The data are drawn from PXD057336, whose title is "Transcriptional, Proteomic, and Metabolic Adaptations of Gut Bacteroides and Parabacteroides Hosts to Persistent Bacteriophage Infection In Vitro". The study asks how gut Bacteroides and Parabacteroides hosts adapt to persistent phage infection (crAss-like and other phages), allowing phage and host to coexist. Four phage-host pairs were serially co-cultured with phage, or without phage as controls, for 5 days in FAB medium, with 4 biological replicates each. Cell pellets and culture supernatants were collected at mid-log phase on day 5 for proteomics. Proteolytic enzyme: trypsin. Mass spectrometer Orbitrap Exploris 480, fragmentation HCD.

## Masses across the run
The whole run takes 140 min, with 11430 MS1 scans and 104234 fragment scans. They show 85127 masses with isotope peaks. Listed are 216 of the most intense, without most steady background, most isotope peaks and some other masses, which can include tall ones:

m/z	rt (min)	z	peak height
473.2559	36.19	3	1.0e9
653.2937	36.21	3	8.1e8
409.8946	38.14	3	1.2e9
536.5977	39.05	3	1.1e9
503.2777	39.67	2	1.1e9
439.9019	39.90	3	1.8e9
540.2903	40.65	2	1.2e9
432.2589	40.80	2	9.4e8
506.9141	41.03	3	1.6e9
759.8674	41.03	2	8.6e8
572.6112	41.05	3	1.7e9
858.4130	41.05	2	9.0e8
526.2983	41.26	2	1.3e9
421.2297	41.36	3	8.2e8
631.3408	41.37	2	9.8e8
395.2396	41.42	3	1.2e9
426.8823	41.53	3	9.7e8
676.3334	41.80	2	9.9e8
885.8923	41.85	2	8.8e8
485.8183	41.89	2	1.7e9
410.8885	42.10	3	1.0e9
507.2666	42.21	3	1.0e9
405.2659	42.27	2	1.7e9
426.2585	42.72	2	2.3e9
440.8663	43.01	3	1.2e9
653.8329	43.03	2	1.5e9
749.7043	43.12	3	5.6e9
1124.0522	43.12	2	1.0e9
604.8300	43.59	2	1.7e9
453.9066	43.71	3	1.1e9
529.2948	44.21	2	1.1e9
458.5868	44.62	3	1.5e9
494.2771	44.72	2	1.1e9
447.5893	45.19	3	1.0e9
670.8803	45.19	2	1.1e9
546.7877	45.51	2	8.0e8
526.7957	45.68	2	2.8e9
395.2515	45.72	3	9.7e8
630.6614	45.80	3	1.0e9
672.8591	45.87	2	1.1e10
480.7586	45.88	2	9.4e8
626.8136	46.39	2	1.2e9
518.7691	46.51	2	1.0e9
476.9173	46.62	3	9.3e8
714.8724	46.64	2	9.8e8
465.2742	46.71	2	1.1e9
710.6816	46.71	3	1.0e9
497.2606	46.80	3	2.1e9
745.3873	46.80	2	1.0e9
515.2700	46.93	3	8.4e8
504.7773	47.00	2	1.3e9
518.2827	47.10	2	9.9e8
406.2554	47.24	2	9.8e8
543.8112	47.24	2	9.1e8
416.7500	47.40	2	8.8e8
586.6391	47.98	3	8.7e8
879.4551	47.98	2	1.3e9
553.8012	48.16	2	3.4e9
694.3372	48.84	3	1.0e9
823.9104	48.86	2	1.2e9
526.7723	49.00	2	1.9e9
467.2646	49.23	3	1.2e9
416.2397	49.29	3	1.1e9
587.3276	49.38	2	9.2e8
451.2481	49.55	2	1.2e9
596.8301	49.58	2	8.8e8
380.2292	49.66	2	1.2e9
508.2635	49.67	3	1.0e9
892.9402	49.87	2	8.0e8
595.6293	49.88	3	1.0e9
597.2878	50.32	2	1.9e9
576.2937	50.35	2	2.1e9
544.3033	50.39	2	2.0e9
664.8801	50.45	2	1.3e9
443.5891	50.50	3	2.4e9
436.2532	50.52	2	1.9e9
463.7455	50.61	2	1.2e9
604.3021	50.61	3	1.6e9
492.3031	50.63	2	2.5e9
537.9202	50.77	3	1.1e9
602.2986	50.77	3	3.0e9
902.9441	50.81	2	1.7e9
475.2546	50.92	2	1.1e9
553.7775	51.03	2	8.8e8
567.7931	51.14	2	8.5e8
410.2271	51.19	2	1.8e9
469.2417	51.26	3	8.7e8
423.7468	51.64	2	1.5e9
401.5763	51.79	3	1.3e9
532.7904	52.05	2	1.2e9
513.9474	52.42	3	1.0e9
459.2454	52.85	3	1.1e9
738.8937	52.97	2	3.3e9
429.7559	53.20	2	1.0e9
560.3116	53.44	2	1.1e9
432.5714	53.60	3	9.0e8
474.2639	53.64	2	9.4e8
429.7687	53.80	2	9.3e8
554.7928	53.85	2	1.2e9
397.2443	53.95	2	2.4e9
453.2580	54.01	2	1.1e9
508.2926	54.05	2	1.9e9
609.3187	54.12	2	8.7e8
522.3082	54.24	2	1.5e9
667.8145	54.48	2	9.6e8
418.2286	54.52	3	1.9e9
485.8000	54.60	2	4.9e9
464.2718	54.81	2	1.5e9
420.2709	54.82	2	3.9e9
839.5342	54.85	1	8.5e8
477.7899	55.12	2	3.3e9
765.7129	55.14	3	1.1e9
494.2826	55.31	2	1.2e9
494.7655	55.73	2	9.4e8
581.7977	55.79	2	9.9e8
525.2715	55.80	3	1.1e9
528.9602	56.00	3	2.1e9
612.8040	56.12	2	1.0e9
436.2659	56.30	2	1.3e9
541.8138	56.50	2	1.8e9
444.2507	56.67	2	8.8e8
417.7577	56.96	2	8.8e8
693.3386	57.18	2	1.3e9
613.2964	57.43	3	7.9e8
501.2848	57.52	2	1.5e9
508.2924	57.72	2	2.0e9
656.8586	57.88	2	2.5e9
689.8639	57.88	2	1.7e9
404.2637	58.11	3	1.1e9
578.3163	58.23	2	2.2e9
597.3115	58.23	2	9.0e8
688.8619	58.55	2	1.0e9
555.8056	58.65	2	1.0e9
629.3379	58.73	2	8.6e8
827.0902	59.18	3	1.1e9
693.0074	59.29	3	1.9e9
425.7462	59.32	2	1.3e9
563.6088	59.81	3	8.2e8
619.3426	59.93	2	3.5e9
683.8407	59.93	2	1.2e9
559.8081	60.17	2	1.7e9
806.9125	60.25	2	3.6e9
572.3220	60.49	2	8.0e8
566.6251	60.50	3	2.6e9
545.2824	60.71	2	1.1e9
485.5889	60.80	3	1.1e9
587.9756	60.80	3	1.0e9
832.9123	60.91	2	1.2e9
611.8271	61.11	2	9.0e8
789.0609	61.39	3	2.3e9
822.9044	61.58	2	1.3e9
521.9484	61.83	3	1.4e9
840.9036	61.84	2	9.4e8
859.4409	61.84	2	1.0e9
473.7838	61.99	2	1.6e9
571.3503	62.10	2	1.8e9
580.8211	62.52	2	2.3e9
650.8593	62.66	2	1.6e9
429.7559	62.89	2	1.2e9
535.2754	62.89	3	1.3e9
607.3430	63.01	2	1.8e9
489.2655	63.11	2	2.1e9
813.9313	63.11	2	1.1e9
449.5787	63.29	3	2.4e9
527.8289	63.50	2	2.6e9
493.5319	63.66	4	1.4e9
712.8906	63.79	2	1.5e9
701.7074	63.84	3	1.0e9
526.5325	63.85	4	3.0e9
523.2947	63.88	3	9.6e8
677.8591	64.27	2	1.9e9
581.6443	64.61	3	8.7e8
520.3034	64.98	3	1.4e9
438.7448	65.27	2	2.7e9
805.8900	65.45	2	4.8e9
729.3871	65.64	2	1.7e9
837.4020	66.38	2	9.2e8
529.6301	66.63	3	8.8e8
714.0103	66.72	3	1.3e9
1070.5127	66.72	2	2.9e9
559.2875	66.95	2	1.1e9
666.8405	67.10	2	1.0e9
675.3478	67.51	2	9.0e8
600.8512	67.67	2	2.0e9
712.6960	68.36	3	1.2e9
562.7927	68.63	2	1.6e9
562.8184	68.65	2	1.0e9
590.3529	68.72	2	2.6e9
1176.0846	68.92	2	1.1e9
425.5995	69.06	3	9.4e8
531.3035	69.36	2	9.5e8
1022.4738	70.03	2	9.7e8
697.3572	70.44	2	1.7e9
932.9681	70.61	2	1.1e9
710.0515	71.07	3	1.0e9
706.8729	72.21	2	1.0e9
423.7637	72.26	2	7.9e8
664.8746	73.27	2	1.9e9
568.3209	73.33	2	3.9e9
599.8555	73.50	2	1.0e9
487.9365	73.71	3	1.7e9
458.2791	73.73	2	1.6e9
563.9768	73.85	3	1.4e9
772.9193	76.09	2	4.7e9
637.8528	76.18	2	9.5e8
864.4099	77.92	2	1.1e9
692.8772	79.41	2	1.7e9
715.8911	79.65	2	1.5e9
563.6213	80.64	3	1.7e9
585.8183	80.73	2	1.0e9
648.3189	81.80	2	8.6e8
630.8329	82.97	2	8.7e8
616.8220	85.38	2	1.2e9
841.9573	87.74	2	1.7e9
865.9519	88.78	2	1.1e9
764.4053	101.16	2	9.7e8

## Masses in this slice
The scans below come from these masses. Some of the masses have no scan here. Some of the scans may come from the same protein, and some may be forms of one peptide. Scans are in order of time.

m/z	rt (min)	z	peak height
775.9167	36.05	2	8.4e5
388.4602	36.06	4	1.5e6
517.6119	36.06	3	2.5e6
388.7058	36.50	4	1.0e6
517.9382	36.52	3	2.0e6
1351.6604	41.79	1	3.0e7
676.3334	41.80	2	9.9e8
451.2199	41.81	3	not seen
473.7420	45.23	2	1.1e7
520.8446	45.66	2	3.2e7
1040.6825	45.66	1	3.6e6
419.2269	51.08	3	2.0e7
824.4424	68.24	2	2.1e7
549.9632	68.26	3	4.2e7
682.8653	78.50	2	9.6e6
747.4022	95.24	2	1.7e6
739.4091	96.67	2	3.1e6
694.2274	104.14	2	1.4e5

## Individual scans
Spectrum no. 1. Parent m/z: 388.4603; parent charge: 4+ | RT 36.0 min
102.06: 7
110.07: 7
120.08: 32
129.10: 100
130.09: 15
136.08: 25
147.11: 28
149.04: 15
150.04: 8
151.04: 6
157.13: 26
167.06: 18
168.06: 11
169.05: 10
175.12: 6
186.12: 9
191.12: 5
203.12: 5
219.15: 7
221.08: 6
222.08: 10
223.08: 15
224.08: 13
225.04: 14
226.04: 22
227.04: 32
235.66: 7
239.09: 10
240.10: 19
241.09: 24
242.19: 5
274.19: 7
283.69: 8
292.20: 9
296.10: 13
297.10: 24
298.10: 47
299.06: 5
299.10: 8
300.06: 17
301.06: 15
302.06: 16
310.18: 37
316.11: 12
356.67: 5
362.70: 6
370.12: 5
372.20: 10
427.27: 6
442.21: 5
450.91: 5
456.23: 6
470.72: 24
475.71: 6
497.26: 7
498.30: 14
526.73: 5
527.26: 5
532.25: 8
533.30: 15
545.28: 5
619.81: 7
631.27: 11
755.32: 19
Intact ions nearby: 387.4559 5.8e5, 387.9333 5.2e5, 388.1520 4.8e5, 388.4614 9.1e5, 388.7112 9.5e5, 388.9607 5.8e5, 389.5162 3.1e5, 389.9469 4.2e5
Candidates:
1) AIKNALGKDQSDYK, probability 0.99
Fragment matches: 129.10: y1-H2O, 130.09: y1-NH3, 136.08: imm. Y, 147.11: y1, 157.13: a2, 310.18: y2, 427.27: b4, 442.21: y7(2+), 456.23: y12(3+), 470.72: y8(2+), 498.30: b5, 527.26: y9(2+), 619.81: y11(2+), 755.32: y6

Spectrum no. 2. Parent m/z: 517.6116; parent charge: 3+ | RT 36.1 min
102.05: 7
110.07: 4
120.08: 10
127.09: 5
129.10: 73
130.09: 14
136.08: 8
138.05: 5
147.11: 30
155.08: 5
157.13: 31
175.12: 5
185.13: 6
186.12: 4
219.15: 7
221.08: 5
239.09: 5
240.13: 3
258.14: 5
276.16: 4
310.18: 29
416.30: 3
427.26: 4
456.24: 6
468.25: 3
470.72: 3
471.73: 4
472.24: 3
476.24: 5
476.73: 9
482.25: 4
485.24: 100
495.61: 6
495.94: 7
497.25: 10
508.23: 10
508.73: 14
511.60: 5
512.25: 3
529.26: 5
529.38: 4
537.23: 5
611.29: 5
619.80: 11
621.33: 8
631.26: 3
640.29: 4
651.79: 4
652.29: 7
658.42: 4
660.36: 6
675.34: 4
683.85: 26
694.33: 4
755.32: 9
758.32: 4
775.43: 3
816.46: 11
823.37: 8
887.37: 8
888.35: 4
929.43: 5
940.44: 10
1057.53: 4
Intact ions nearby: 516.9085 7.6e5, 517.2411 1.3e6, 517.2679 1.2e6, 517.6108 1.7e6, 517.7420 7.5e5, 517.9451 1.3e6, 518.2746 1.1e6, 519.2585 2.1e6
Same neutral mass as scan 1, in a different charge state and at about the same time. The peaks in common include scan 1's b4, y1, y2, y6, y8(2+), y11(2+) and y12(3+).
Candidates:
1) AIKNALGKDQSDYK, probability 0.99
Fragment matches: 129.10: y1-H2O, 130.09: y1-NH3, 136.08: imm. Y, 147.11: y1, 157.13: a2, 185.13: b2, 310.18: y2, 427.26: b4, 456.24: y12(3+), 470.72: y8(2+), 611.29: y11-NH3(2+), 619.80: y11(2+), 621.33: b12(2+), 640.29: y5, 675.34: y12-NH3(2+), 683.85: y12(2+), 755.32: y6, 940.44: y8

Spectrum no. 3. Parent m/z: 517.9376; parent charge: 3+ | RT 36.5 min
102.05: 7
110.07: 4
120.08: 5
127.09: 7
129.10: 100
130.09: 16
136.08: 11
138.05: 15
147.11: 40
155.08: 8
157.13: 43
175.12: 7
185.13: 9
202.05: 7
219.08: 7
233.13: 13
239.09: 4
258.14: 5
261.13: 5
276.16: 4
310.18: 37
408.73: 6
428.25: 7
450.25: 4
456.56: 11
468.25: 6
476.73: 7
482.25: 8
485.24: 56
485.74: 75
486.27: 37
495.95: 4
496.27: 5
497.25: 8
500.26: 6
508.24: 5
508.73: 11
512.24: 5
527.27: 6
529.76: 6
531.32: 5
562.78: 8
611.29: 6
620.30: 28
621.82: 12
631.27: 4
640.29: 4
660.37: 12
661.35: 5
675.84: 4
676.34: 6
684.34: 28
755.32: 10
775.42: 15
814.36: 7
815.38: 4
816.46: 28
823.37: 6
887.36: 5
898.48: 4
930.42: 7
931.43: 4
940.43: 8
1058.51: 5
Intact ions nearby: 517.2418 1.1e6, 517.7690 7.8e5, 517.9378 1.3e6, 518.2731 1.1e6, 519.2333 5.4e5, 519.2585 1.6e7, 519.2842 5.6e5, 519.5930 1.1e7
Relative to scan 2, the neutral mass is about 0.98 Da heavier. The peaks in common include scan 2's b2, y1, y2, y5, y6 and y8. Shifted by that mass, divided by the ion's charge: scan 2's b4 to 428.25, b12(2+) to 621.82, y11(2+) to 620.30, y12(2+) to 684.34, y12(3+) to 456.56.
Candidates:
1) AIKN[Deamidated]ALGKDQSDYK, probability 0.99
Fragment matches: 129.10: y1-H2O, 130.09: y1-NH3, 136.08: imm. Y, 147.11: y1, 157.13: a2, 185.13: b2, 310.18: y2, 428.25: b4, 456.56: y12(3+), 527.27: y9(2+), 562.78: y10(2+), 611.29: y11-H2O(2+), 620.30: y11(2+), 621.82: b12(2+), 640.29: y5, 675.84: y12-NH3(2+), 676.34: y12-NH3(2+) iso1, 684.34: y12(2+), 755.32: y6, 940.43: y8

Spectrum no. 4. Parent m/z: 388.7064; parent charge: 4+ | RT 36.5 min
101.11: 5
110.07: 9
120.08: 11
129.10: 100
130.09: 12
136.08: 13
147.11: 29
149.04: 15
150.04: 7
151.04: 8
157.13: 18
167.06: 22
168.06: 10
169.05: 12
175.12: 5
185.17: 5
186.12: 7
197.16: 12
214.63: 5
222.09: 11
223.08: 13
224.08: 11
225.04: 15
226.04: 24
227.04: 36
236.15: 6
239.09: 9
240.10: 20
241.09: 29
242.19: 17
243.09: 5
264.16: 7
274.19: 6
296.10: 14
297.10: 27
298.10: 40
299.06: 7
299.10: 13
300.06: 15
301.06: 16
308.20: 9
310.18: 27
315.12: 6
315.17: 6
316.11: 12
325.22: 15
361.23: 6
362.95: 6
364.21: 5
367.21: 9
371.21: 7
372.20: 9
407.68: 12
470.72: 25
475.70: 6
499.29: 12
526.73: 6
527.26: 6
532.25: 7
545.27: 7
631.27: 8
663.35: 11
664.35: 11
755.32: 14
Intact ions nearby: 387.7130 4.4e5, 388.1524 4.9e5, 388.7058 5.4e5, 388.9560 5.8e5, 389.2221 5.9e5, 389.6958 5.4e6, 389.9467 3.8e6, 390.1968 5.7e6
The same neutral mass as scan 3, in a different charge state and at about the same time. Shared peaks include scan 3's y1, y2, y6 and y9(2+).
Candidates:
1) AIKN[Deamidated]ALGKDQSDYK, probability 0.85
Fragment matches: 101.11: imm. K, 129.10: y1-H2O, 130.09: y1-NH3, 136.08: imm. Y, 147.11: y1, 157.13: a2, 214.63: b4(2+), 310.18: y2, 470.72: y8(2+), 499.29: b5, 527.26: y9(2+), 755.32: y6

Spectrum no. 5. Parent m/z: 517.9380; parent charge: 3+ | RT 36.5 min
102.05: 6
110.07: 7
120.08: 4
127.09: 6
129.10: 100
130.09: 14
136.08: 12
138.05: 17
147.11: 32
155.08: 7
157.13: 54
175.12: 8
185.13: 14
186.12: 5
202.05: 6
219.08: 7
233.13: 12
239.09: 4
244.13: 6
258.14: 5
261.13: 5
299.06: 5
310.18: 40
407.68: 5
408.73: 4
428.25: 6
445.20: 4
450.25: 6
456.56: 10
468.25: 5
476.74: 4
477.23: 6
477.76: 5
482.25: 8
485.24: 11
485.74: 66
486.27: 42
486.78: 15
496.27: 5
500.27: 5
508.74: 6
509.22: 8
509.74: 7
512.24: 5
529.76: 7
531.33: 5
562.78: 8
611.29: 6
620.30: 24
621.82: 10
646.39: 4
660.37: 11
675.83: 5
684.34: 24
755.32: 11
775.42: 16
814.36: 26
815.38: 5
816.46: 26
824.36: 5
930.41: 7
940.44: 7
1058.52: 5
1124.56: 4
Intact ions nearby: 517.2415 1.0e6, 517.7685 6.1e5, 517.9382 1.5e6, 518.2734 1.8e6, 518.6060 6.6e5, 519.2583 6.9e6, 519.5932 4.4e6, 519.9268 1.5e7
The same precursor as scan 3 and at about the same time. Recurring here: scan 3's y1, y2, y6, y8, y10(2+), y11(2+), y12(2+) and y12(3+).
Candidates:
1) AIKN[Deamidated]ALGKDQSDYK, probability 0.99
Fragment matches: 129.10: y1-H2O, 130.09: y1-NH3, 136.08: imm. Y, 147.11: y1, 157.13: a2, 185.13: b2, 310.18: y2, 428.25: b4, 456.56: y12(3+), 512.24: y4, 562.78: y10(2+), 611.29: y11-H2O(2+), 620.30: y11(2+), 621.82: b12(2+), 675.83: y12-NH3(2+), 684.34: y12(2+), 755.32: y6, 940.44: y8, 1124.56: y10

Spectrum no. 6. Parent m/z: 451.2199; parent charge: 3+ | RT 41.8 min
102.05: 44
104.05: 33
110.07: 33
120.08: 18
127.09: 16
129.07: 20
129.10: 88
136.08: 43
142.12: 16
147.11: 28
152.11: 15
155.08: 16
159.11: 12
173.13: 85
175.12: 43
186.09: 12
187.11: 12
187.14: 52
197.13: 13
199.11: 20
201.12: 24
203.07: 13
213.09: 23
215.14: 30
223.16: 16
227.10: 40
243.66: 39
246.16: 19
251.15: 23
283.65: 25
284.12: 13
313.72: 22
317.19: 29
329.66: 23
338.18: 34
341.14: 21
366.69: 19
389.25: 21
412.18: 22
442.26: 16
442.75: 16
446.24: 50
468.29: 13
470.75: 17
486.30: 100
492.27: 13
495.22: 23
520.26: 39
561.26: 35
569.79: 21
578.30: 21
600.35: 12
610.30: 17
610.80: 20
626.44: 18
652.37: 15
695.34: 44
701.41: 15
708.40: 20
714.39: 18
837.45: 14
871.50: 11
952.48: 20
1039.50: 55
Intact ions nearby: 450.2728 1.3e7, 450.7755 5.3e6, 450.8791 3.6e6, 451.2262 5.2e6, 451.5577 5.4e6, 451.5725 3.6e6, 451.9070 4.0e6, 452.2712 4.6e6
Candidates:
1) AGGPEPENNPTLR, probability 0.90
Fragment matches: 102.05: imm. E, 129.07: b2, 175.12: y1, 186.09: b3, 243.66: y4(2+), 389.25: y3, 412.18: b5, 468.29: y4-H2O, 470.75: y8(2+), 486.30: y4, 600.35: y5, 714.39: y6

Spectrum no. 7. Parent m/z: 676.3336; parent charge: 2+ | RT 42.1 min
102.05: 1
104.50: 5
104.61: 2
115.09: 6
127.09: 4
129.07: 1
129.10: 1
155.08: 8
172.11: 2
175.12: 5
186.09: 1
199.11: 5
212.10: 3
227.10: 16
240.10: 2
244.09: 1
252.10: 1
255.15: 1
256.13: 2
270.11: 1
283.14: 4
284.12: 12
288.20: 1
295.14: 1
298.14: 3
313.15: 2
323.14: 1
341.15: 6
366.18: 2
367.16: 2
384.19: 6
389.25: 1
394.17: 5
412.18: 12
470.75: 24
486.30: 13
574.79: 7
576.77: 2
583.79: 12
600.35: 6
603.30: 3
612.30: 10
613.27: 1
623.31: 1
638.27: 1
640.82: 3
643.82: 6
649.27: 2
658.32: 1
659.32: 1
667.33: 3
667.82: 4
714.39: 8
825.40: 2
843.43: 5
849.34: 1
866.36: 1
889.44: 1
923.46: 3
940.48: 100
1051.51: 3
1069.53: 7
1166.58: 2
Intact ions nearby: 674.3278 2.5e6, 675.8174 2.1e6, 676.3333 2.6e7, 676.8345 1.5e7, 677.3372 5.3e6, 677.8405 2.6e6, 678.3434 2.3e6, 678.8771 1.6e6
The same neutral mass as scan 6, in a different charge state and at about the same time. Shared peaks include scan 6's b3, b5, y1, y3, y4, y5, y6 and y8(2+).
Candidates:
1) AGGPEPENNPTLR, probability 0.99
Fragment matches: 102.05: imm. E, 127.09: int(GP-CO), 129.07: b2, 155.08: int(GP), 175.12: y1, 186.09: b3, 199.11: int(PT), 212.10: int(NP), 227.10: int(PE), 244.09: int(EN), 255.15: a4, 283.14: b4, 284.12: int(GPE), 288.20: y2, 295.14: int(NPT-H2O), 313.15: int(NPT), 323.14: int(PEN-H2O), 341.15: int(PEN), 384.19: a5, 389.25: y3, 394.17: b5-H2O, 412.18: b5, 470.75: y8(2+), 486.30: y4, 574.79: y10-H2O(2+), 583.79: y10(2+), 600.35: y5, 603.30: y11-H2O(2+), 612.30: y11(2+), 638.27: b7, 640.82: y12(2+), 667.33: prec-H2O(2+), 667.82: prec-NH3(2+), 714.39: y6, 843.43: y7, 849.34: b9-NH3, 866.36: b9, 923.46: y8-NH3, 940.48: y8, 1051.51: y9-H2O, 1069.53: y9, 1166.58: y10

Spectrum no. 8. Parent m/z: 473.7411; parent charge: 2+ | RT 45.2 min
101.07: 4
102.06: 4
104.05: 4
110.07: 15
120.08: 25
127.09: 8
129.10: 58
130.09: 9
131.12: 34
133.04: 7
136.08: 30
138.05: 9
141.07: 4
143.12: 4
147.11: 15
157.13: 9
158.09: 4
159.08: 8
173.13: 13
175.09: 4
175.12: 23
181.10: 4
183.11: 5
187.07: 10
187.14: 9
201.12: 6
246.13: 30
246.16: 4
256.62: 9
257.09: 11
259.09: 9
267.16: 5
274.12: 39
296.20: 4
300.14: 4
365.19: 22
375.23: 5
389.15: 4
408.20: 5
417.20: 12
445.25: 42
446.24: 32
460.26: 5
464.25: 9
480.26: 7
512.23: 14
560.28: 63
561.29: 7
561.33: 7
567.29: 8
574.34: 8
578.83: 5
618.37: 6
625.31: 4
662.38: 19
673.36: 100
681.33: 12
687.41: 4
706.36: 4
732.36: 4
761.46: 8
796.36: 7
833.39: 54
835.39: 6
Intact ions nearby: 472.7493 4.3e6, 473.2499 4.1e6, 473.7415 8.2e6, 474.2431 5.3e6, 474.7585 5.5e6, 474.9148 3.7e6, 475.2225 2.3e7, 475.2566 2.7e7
Candidates:
1) IC[Carbamidomethyl]LN[Deamidated]GAAAR, probability 0.98
Fragment matches: 133.04: imm. C(cam), 158.09: y1-NH3, 175.12: y1, 246.13: a2, 246.16: y2, 274.12: b2, 389.15: int(C[Carbamidomethyl]LN[Deamidated]), 417.20: y8(2+), 445.25: y5, 560.28: y6, 673.36: y7, 833.39: y8

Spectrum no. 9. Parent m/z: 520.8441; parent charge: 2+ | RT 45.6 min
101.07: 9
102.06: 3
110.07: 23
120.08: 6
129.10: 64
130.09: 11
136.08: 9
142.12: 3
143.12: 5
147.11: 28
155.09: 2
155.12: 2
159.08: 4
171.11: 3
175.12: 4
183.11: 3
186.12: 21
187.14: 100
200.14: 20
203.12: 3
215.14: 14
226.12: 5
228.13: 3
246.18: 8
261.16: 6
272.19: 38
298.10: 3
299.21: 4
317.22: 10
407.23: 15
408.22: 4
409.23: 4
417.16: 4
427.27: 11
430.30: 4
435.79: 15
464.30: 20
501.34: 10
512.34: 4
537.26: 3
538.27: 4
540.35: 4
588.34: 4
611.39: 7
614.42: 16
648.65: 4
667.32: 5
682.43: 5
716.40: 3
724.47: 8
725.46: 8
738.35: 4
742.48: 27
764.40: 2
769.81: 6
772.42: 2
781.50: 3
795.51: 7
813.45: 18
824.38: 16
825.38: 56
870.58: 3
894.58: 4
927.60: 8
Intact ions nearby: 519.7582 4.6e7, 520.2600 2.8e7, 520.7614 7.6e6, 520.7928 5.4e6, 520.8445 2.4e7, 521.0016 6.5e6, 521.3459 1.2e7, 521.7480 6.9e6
Candidates:
1) LGKQIAIAVK, probability 0.99
Fragment matches: 101.07: imm. Q, 129.10: y1-H2O, 130.09: y1-NH3, 143.12: a2, 147.11: y1, 171.11: b2, 246.18: y2, 299.21: b3, 317.22: y3, 427.27: b4, 430.30: y4, 435.79: y8(2+), 464.30: y9(2+), 501.34: y5, 540.35: b5, 611.39: b6, 614.42: y6, 724.47: b7, 725.46: y7-NH3, 742.48: y7, 795.51: b8, 870.58: y8, 894.58: b9, 927.60: y9

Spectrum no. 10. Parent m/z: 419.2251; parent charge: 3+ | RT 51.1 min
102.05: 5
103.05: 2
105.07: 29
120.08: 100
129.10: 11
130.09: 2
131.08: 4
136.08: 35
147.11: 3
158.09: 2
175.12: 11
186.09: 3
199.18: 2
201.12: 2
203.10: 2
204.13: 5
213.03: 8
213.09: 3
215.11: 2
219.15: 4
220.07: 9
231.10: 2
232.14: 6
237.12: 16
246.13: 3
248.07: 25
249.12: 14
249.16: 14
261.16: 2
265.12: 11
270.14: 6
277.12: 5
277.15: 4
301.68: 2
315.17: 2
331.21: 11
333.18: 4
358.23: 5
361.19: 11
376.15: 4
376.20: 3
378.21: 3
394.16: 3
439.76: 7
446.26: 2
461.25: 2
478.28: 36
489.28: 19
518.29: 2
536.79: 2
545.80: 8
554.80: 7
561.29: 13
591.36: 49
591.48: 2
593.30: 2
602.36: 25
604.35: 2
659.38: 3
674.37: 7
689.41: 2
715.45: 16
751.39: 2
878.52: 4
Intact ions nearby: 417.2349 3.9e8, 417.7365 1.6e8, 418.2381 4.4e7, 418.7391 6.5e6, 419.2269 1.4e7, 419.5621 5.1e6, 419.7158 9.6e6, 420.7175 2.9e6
Candidates:
1) FETYIIKGER, probability 0.90
Fragment matches: 102.05: imm. E, 120.08: imm. F, 136.08: imm. Y, 158.09: y1-NH3, 175.12: y1, 203.10: int(ET-CO), 213.09: int(ET-H2O), 231.10: int(ET), 237.12: int(TY-CO), 249.12: a2, 249.16: int(YI-CO), 265.12: int(TY), 277.12: b2, 277.15: int(YI), 301.68: y5(2+), 315.17: int(KGE), 358.23: y6(2+), 361.19: y3, 376.15: int(ETY-H2O), 378.21: int(TYI), 394.16: int(ETY), 439.76: y7(2+), 489.28: y4, 545.80: y9-H2O(2+), 554.80: y9(2+), 602.36: y5, 715.45: y6, 878.52: y7
Likely interfering peptide: SC[Carbamidomethyl]LFVGR, charge 2, m/z 419.72; its peaks: 232.14: y2, 248.07: b2, 331.21: y3, 478.28: y4, 591.36: y5, 751.39: y6

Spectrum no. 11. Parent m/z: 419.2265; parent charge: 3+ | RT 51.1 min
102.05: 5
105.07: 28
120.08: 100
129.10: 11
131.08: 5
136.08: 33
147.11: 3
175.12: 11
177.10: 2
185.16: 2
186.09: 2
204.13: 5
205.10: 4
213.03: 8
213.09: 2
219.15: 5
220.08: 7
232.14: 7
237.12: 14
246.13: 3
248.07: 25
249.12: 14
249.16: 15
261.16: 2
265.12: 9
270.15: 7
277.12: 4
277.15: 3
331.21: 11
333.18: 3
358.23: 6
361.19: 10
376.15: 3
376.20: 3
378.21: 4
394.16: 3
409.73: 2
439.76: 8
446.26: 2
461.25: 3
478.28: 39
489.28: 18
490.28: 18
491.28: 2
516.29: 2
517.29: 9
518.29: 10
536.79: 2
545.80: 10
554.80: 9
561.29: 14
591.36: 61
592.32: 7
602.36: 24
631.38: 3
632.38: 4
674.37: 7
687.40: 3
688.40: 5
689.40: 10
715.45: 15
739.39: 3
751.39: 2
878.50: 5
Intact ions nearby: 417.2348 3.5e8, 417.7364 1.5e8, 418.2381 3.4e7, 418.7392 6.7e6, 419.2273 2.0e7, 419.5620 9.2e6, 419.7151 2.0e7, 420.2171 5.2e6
The same precursor as scan 10 and at about the same time. Shared peaks include scan 10's y1, y4, y5, y6, y6(2+), y7, y7(2+) and y9(2+).
Candidates:
1) FETYIIKGER, probability 0.99
Fragment matches: 102.05: imm. E, 120.08: imm. F, 136.08: imm. Y, 175.12: y1, 237.12: int(TY-CO), 249.12: a2, 249.16: int(YI-CO), 265.12: int(TY), 277.12: b2, 277.15: int(YI), 358.23: y6(2+), 376.15: int(ETY-H2O), 394.16: int(ETY), 439.76: y7(2+), 489.28: y4, 490.28: y8(2+), 545.80: y9-H2O(2+), 554.80: y9(2+), 602.36: y5, 715.45: y6, 878.50: y7
Likely interfering peptide: SC[Carbamidomethyl]LFVGR, charge 2, m/z 419.72; its peaks: 232.14: y2, 248.07: b2, 331.21: y3, 478.28: y4, 591.36: y5, 751.39: y6

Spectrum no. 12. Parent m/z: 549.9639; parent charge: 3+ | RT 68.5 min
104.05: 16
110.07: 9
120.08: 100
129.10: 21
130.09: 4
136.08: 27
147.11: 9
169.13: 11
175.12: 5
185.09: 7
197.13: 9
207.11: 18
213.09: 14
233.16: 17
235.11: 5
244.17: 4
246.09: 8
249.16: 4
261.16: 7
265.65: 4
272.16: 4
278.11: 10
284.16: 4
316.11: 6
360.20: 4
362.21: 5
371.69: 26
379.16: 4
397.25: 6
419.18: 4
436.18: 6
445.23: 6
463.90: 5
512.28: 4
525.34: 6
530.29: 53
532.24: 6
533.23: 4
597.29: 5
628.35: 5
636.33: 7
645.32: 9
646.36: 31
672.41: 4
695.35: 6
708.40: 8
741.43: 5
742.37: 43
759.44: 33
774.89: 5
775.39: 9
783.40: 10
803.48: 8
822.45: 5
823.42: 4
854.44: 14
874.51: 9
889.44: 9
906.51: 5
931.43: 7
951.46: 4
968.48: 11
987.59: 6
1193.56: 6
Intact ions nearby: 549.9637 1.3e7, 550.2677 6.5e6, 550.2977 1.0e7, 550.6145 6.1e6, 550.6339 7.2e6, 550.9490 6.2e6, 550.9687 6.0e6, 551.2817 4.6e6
Candidates:
1) SFKPSVIFPDPATNK, probability 0.99
Fragment matches: 120.08: imm. F, 129.10: y1-H2O, 130.09: y1-NH3, 147.11: y1, 185.09: int(PS), 207.11: a2, 213.09: int(PD), 235.11: b2, 261.16: y2, 265.65: y5(2+), 284.16: int(PSV), 362.21: y3, 371.69: y7(2+), 397.25: int(PSVI), 445.23: y8(2+), 512.28: y5-H2O, 530.29: y5, 628.35: b6-H2O, 645.32: y6, 646.36: b6, 741.43: b7-H2O, 742.37: y7, 759.44: b7, 889.44: y8, 906.51: b8
Likely interfering peptide: MNAFENFVK, charge 2, m/z 550.26; its peaks: 246.09: b2, 636.33: y5, 783.40: y6, 854.44: y7, 968.48: y8

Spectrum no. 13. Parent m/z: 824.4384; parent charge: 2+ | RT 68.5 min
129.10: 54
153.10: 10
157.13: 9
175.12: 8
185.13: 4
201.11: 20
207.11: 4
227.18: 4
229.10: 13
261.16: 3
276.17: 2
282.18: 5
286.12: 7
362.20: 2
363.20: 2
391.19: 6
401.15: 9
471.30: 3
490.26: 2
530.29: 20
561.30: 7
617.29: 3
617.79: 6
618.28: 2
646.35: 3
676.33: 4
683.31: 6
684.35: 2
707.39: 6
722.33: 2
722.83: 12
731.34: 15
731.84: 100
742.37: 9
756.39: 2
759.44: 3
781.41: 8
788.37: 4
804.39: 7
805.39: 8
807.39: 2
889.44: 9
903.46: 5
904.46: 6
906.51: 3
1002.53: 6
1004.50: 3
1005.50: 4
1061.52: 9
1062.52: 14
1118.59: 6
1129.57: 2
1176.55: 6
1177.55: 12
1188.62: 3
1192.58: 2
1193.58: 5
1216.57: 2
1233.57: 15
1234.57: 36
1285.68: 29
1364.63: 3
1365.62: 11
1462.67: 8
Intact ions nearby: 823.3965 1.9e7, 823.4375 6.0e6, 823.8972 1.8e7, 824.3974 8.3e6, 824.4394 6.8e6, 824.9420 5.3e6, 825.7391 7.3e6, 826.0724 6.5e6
The same neutral mass as scan 12, at another charge and at about the same time. The peaks in common include scan 12's b6, b7, b8, y2, y3, y5, y7 and y8.
Candidates:
1) SFKPSVIFPDPATNK, probability 0.99
Fragment matches: 129.10: y1-H2O, 207.11: a2, 261.16: y2, 362.20: y3, 363.20: b3, 530.29: y5, 646.35: b6, 707.39: y13(2+), 742.37: y7, 759.44: b7, 889.44: y8, 906.51: b8, 1002.53: y9, 1118.59: b10, 1188.62: y11, 1285.68: y12

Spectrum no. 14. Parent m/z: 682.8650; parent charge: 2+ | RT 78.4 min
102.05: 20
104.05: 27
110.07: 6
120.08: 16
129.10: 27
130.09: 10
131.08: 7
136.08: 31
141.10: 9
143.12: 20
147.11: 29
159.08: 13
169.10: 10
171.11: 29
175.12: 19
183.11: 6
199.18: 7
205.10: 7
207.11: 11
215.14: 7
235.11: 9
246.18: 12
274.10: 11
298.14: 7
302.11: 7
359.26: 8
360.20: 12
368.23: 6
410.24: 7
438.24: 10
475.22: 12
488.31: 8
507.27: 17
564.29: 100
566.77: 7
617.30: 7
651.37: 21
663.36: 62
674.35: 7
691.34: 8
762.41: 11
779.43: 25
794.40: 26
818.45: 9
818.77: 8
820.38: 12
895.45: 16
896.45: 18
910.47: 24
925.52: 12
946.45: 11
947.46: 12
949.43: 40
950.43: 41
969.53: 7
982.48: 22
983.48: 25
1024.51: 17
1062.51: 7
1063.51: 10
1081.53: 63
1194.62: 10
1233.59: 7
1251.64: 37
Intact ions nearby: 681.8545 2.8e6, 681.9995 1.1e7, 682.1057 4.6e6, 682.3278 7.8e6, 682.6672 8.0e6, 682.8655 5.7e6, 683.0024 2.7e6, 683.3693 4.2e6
Candidates:
1) IGLGNMQYELVK, probability 0.99
Fragment matches: 102.05: imm. E, 104.05: imm. M, 129.10: y1-H2O, 130.09: y1-NH3, 136.08: imm. Y, 143.12: a2, 147.11: y1, 171.11: b2, 246.18: y2, 359.26: y3, 438.24: b5-NH3, 488.31: y4, 651.37: y5, 674.35: prec-NH3(2+), 762.41: y6-NH3, 779.43: y6, 910.47: y7, 1024.51: y8, 1081.53: y9, 1194.62: y10, 1251.64: y11
Likely interfering peptide: YADKNVEEISTMVGFANR, charge 3, m/z 682.00; its peaks: 175.12: y1, 235.11: b2, 360.20: y3, 507.27: y4, 564.29: y5, 663.36: y6, 691.34: b6, 794.40: y7, 820.38: b7, 895.45: y8, 949.43: b8, 982.48: y9, 1062.51: b9

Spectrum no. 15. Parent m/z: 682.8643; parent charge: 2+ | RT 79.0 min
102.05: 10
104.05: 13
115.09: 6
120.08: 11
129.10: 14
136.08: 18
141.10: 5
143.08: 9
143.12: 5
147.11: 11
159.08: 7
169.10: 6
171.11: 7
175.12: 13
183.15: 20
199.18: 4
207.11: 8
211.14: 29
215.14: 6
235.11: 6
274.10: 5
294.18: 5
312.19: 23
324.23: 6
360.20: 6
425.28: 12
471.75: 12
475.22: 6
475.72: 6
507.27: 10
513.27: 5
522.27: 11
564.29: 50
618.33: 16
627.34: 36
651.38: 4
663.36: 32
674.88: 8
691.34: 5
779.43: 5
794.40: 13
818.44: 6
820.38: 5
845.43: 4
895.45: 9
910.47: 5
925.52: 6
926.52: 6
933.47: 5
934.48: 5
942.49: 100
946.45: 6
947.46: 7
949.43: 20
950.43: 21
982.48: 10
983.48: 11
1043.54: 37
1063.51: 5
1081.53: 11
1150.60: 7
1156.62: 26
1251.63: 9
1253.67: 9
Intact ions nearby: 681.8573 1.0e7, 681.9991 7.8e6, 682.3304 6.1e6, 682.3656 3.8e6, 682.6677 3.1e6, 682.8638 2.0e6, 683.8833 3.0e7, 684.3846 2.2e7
Same precursor as scan 14. Shared peaks include that scan's b2, y1, y5, y6, y7, y9 and y11.
Candidates:
1) IGLGNMQYELVK, probability 0.90
Fragment matches: 102.05: imm. E, 104.05: imm. M, 129.10: y1-H2O, 136.08: imm. Y, 143.12: a2, 147.11: y1, 171.11: b2, 651.38: y5, 779.43: y6, 910.47: y7, 1063.51: y9-H2O, 1081.53: y9, 1251.63: y11
Likely interfering peptide: YADKNVEEISTMVGFANR, charge 3, m/z 682.00; its peaks: 175.12: y1, 235.11: b2, 360.20: y3, 507.27: y4, 564.29: y5, 663.36: y6, 691.34: b6, 794.40: y7, 820.38: b7, 895.45: y8, 949.43: b8, 982.48: y9

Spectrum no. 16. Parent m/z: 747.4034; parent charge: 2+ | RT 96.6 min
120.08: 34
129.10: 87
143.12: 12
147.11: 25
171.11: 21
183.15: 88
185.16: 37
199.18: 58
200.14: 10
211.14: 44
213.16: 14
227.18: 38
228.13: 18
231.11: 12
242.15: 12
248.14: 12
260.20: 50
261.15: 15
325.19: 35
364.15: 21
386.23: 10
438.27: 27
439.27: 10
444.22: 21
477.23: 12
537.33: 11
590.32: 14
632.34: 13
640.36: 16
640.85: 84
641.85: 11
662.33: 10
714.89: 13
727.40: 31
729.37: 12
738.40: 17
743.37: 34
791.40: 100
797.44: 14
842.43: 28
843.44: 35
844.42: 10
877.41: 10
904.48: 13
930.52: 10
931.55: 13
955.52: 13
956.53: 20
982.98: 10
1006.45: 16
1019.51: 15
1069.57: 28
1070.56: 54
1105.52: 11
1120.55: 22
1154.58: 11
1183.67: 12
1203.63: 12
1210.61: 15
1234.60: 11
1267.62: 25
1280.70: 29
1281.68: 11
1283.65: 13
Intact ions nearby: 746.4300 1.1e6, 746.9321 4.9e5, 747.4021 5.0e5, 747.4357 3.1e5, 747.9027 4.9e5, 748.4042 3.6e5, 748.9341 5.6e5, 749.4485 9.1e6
Candidates:
1) LIFTDIPSAEM[Oxidation]IK, probability 0.85
Fragment matches: 120.08: imm. F, 129.10: y1-H2O, 147.11: y1, 199.18: a2, 227.18: b2, 260.20: y2, 364.15: int(FTD), 477.23: int(IFTD), 590.32: b5, 727.40: y7-CH4SO, 738.40: prec-H2O(2+), 791.40: y7, 904.48: y8, 1019.51: y9, 1120.55: y10, 1203.63: y11-CH4SO, 1234.60: b11, 1267.62: y11

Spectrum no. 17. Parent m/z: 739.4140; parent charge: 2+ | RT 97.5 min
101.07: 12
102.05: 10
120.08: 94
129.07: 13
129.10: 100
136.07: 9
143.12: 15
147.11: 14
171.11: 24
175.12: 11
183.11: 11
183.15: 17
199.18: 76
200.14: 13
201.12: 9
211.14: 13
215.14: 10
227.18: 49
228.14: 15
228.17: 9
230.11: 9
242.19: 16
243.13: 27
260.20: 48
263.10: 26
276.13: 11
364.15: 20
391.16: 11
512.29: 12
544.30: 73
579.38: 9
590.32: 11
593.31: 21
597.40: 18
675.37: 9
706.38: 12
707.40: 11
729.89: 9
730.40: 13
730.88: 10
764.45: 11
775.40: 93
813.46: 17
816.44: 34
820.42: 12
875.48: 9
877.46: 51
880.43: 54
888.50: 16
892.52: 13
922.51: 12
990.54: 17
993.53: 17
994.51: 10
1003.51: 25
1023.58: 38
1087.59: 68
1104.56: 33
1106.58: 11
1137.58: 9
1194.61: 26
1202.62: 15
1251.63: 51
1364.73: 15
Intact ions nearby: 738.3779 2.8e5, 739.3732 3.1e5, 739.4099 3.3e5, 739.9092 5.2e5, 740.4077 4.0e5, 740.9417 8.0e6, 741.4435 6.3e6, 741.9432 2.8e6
Against scan 14, this peptide measures about 113.10 Da heavier. The peaks in common include scan 14's b2. Moved by the same mass: that scan's y6 to 892.52 (y7 here), y9 to 1194.61 (y10 here), y11 to 1364.73 (y12 here).
Candidates:
1) IGLGNMQYELVKI, probability 0.90
Fragment matches: 101.07: imm. Q, 102.05: imm. E, 136.07: imm. Y, 143.12: a2, 171.11: b2, 242.19: y2-H2O, 260.20: y2, 730.40: prec-H2O(2+), 730.88: prec-NH3(2+), 764.45: y6, 875.48: y7-NH3, 892.52: y7, 1137.58: y9, 1194.61: y10, 1364.73: y12
Likely interfering peptide: GAFDPLGNLTLM[Oxidation]GR, charge 2, m/z 739.37; its peaks: 129.07: b2, 175.12: y1, 276.13: b3, 391.16: b4, 593.31: y5, 877.46: y8, 990.54: y9, 1087.59: y10, 1202.62: y11

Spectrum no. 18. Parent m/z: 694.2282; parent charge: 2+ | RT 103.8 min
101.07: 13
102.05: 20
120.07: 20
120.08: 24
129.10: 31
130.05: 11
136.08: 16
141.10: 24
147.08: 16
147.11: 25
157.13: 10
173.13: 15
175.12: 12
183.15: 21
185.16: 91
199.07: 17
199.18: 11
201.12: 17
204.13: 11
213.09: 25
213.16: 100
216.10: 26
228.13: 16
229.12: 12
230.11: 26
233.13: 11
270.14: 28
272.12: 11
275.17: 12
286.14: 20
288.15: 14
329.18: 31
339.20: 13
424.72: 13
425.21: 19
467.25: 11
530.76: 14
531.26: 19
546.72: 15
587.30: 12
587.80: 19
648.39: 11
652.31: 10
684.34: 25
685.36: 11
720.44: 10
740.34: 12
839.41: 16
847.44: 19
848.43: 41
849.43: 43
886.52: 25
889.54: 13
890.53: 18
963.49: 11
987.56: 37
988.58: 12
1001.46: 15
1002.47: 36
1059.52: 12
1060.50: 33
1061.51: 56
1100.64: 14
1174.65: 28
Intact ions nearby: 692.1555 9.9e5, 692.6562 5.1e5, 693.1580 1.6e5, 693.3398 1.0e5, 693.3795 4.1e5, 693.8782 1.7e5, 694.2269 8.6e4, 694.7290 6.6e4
Candidates: unassigned

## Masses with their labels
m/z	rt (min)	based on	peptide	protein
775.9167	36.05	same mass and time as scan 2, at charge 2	AIKNALGKDQSDYK	Probable transcriptional regulatory protein DWX27_00595 (A0A3E4KTP5)
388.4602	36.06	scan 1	AIKNALGKDQSDYK	Probable transcriptional regulatory protein DWX27_00595 (A0A3E4KTP5)
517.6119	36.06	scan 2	AIKNALGKDQSDYK	Probable transcriptional regulatory protein DWX27_00595 (A0A3E4KTP5)
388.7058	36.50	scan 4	AIKN[Deamidated]ALGKDQSDYK	Probable transcriptional regulatory protein DWX27_00595 (A0A3E4KTP5)
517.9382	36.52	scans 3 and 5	AIKN[Deamidated]ALGKDQSDYK	Probable transcriptional regulatory protein DWX27_00595 (A0A3E4KTP5)
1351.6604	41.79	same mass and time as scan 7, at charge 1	AGGPEPENNPTLR	Probable transcriptional regulatory protein DWX27_00595 (A0A3E4KTP5)
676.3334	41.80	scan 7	AGGPEPENNPTLR	Probable transcriptional regulatory protein DWX27_00595 (A0A3E4KTP5)
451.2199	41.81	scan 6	AGGPEPENNPTLR	Probable transcriptional regulatory protein DWX27_00595 (A0A3E4KTP5)
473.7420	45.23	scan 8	IC[Carbamidomethyl]LN[Deamidated]GAAAR	panD
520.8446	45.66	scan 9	LGKQIAIAVK	Probable transcriptional regulatory protein DWX27_00595 (A0A3E4KTP5)
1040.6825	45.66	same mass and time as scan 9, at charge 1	LGKQIAIAVK	Probable transcriptional regulatory protein DWX27_00595 (A0A3E4KTP5)
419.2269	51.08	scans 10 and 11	FETYIIKGER	panD
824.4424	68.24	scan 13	SFKPSVIFPDPATNK	panD
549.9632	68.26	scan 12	SFKPSVIFPDPATNK	panD
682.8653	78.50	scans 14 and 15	IGLGNMQYELVK	DUF362 domain-containing protein (A0A3E4L168)
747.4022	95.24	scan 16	LIFTDIPSAEM[Oxidation]IK	UDP-glucose 6-dehydrogenase (A0A415N9H8)
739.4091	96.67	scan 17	IGLGNMQYELVKI	DUF362 domain-containing protein (A0A3E4L168)
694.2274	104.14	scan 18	not assigned	-

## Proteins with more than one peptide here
- Scans 1, 2, 3, 4, 5, 6, 7 and 9: 3 peptides of Probable transcriptional regulatory protein DWX27_00595 (DWX27_00595, A0A3E4KTP5, Bacteroides intestinalis). These scans cover residues 26-48 and 67-80 of its 245 residues.
- Scans 8, 10, 11, 12 and 13: 3 peptides of Aspartate 1-decarboxylase (panD, A0A139LBR1, Bacteroides intestinalis). These scans cover residues 55-64, 69-77 and 100-114 of its 117 residues.
- Scans 14, 15 and 17: 2 peptides of DUF362 domain-containing protein (DWX27_04685, A0A3E4L168, Bacteroides intestinalis). These scans cover residues 361-373 of its 373 residues.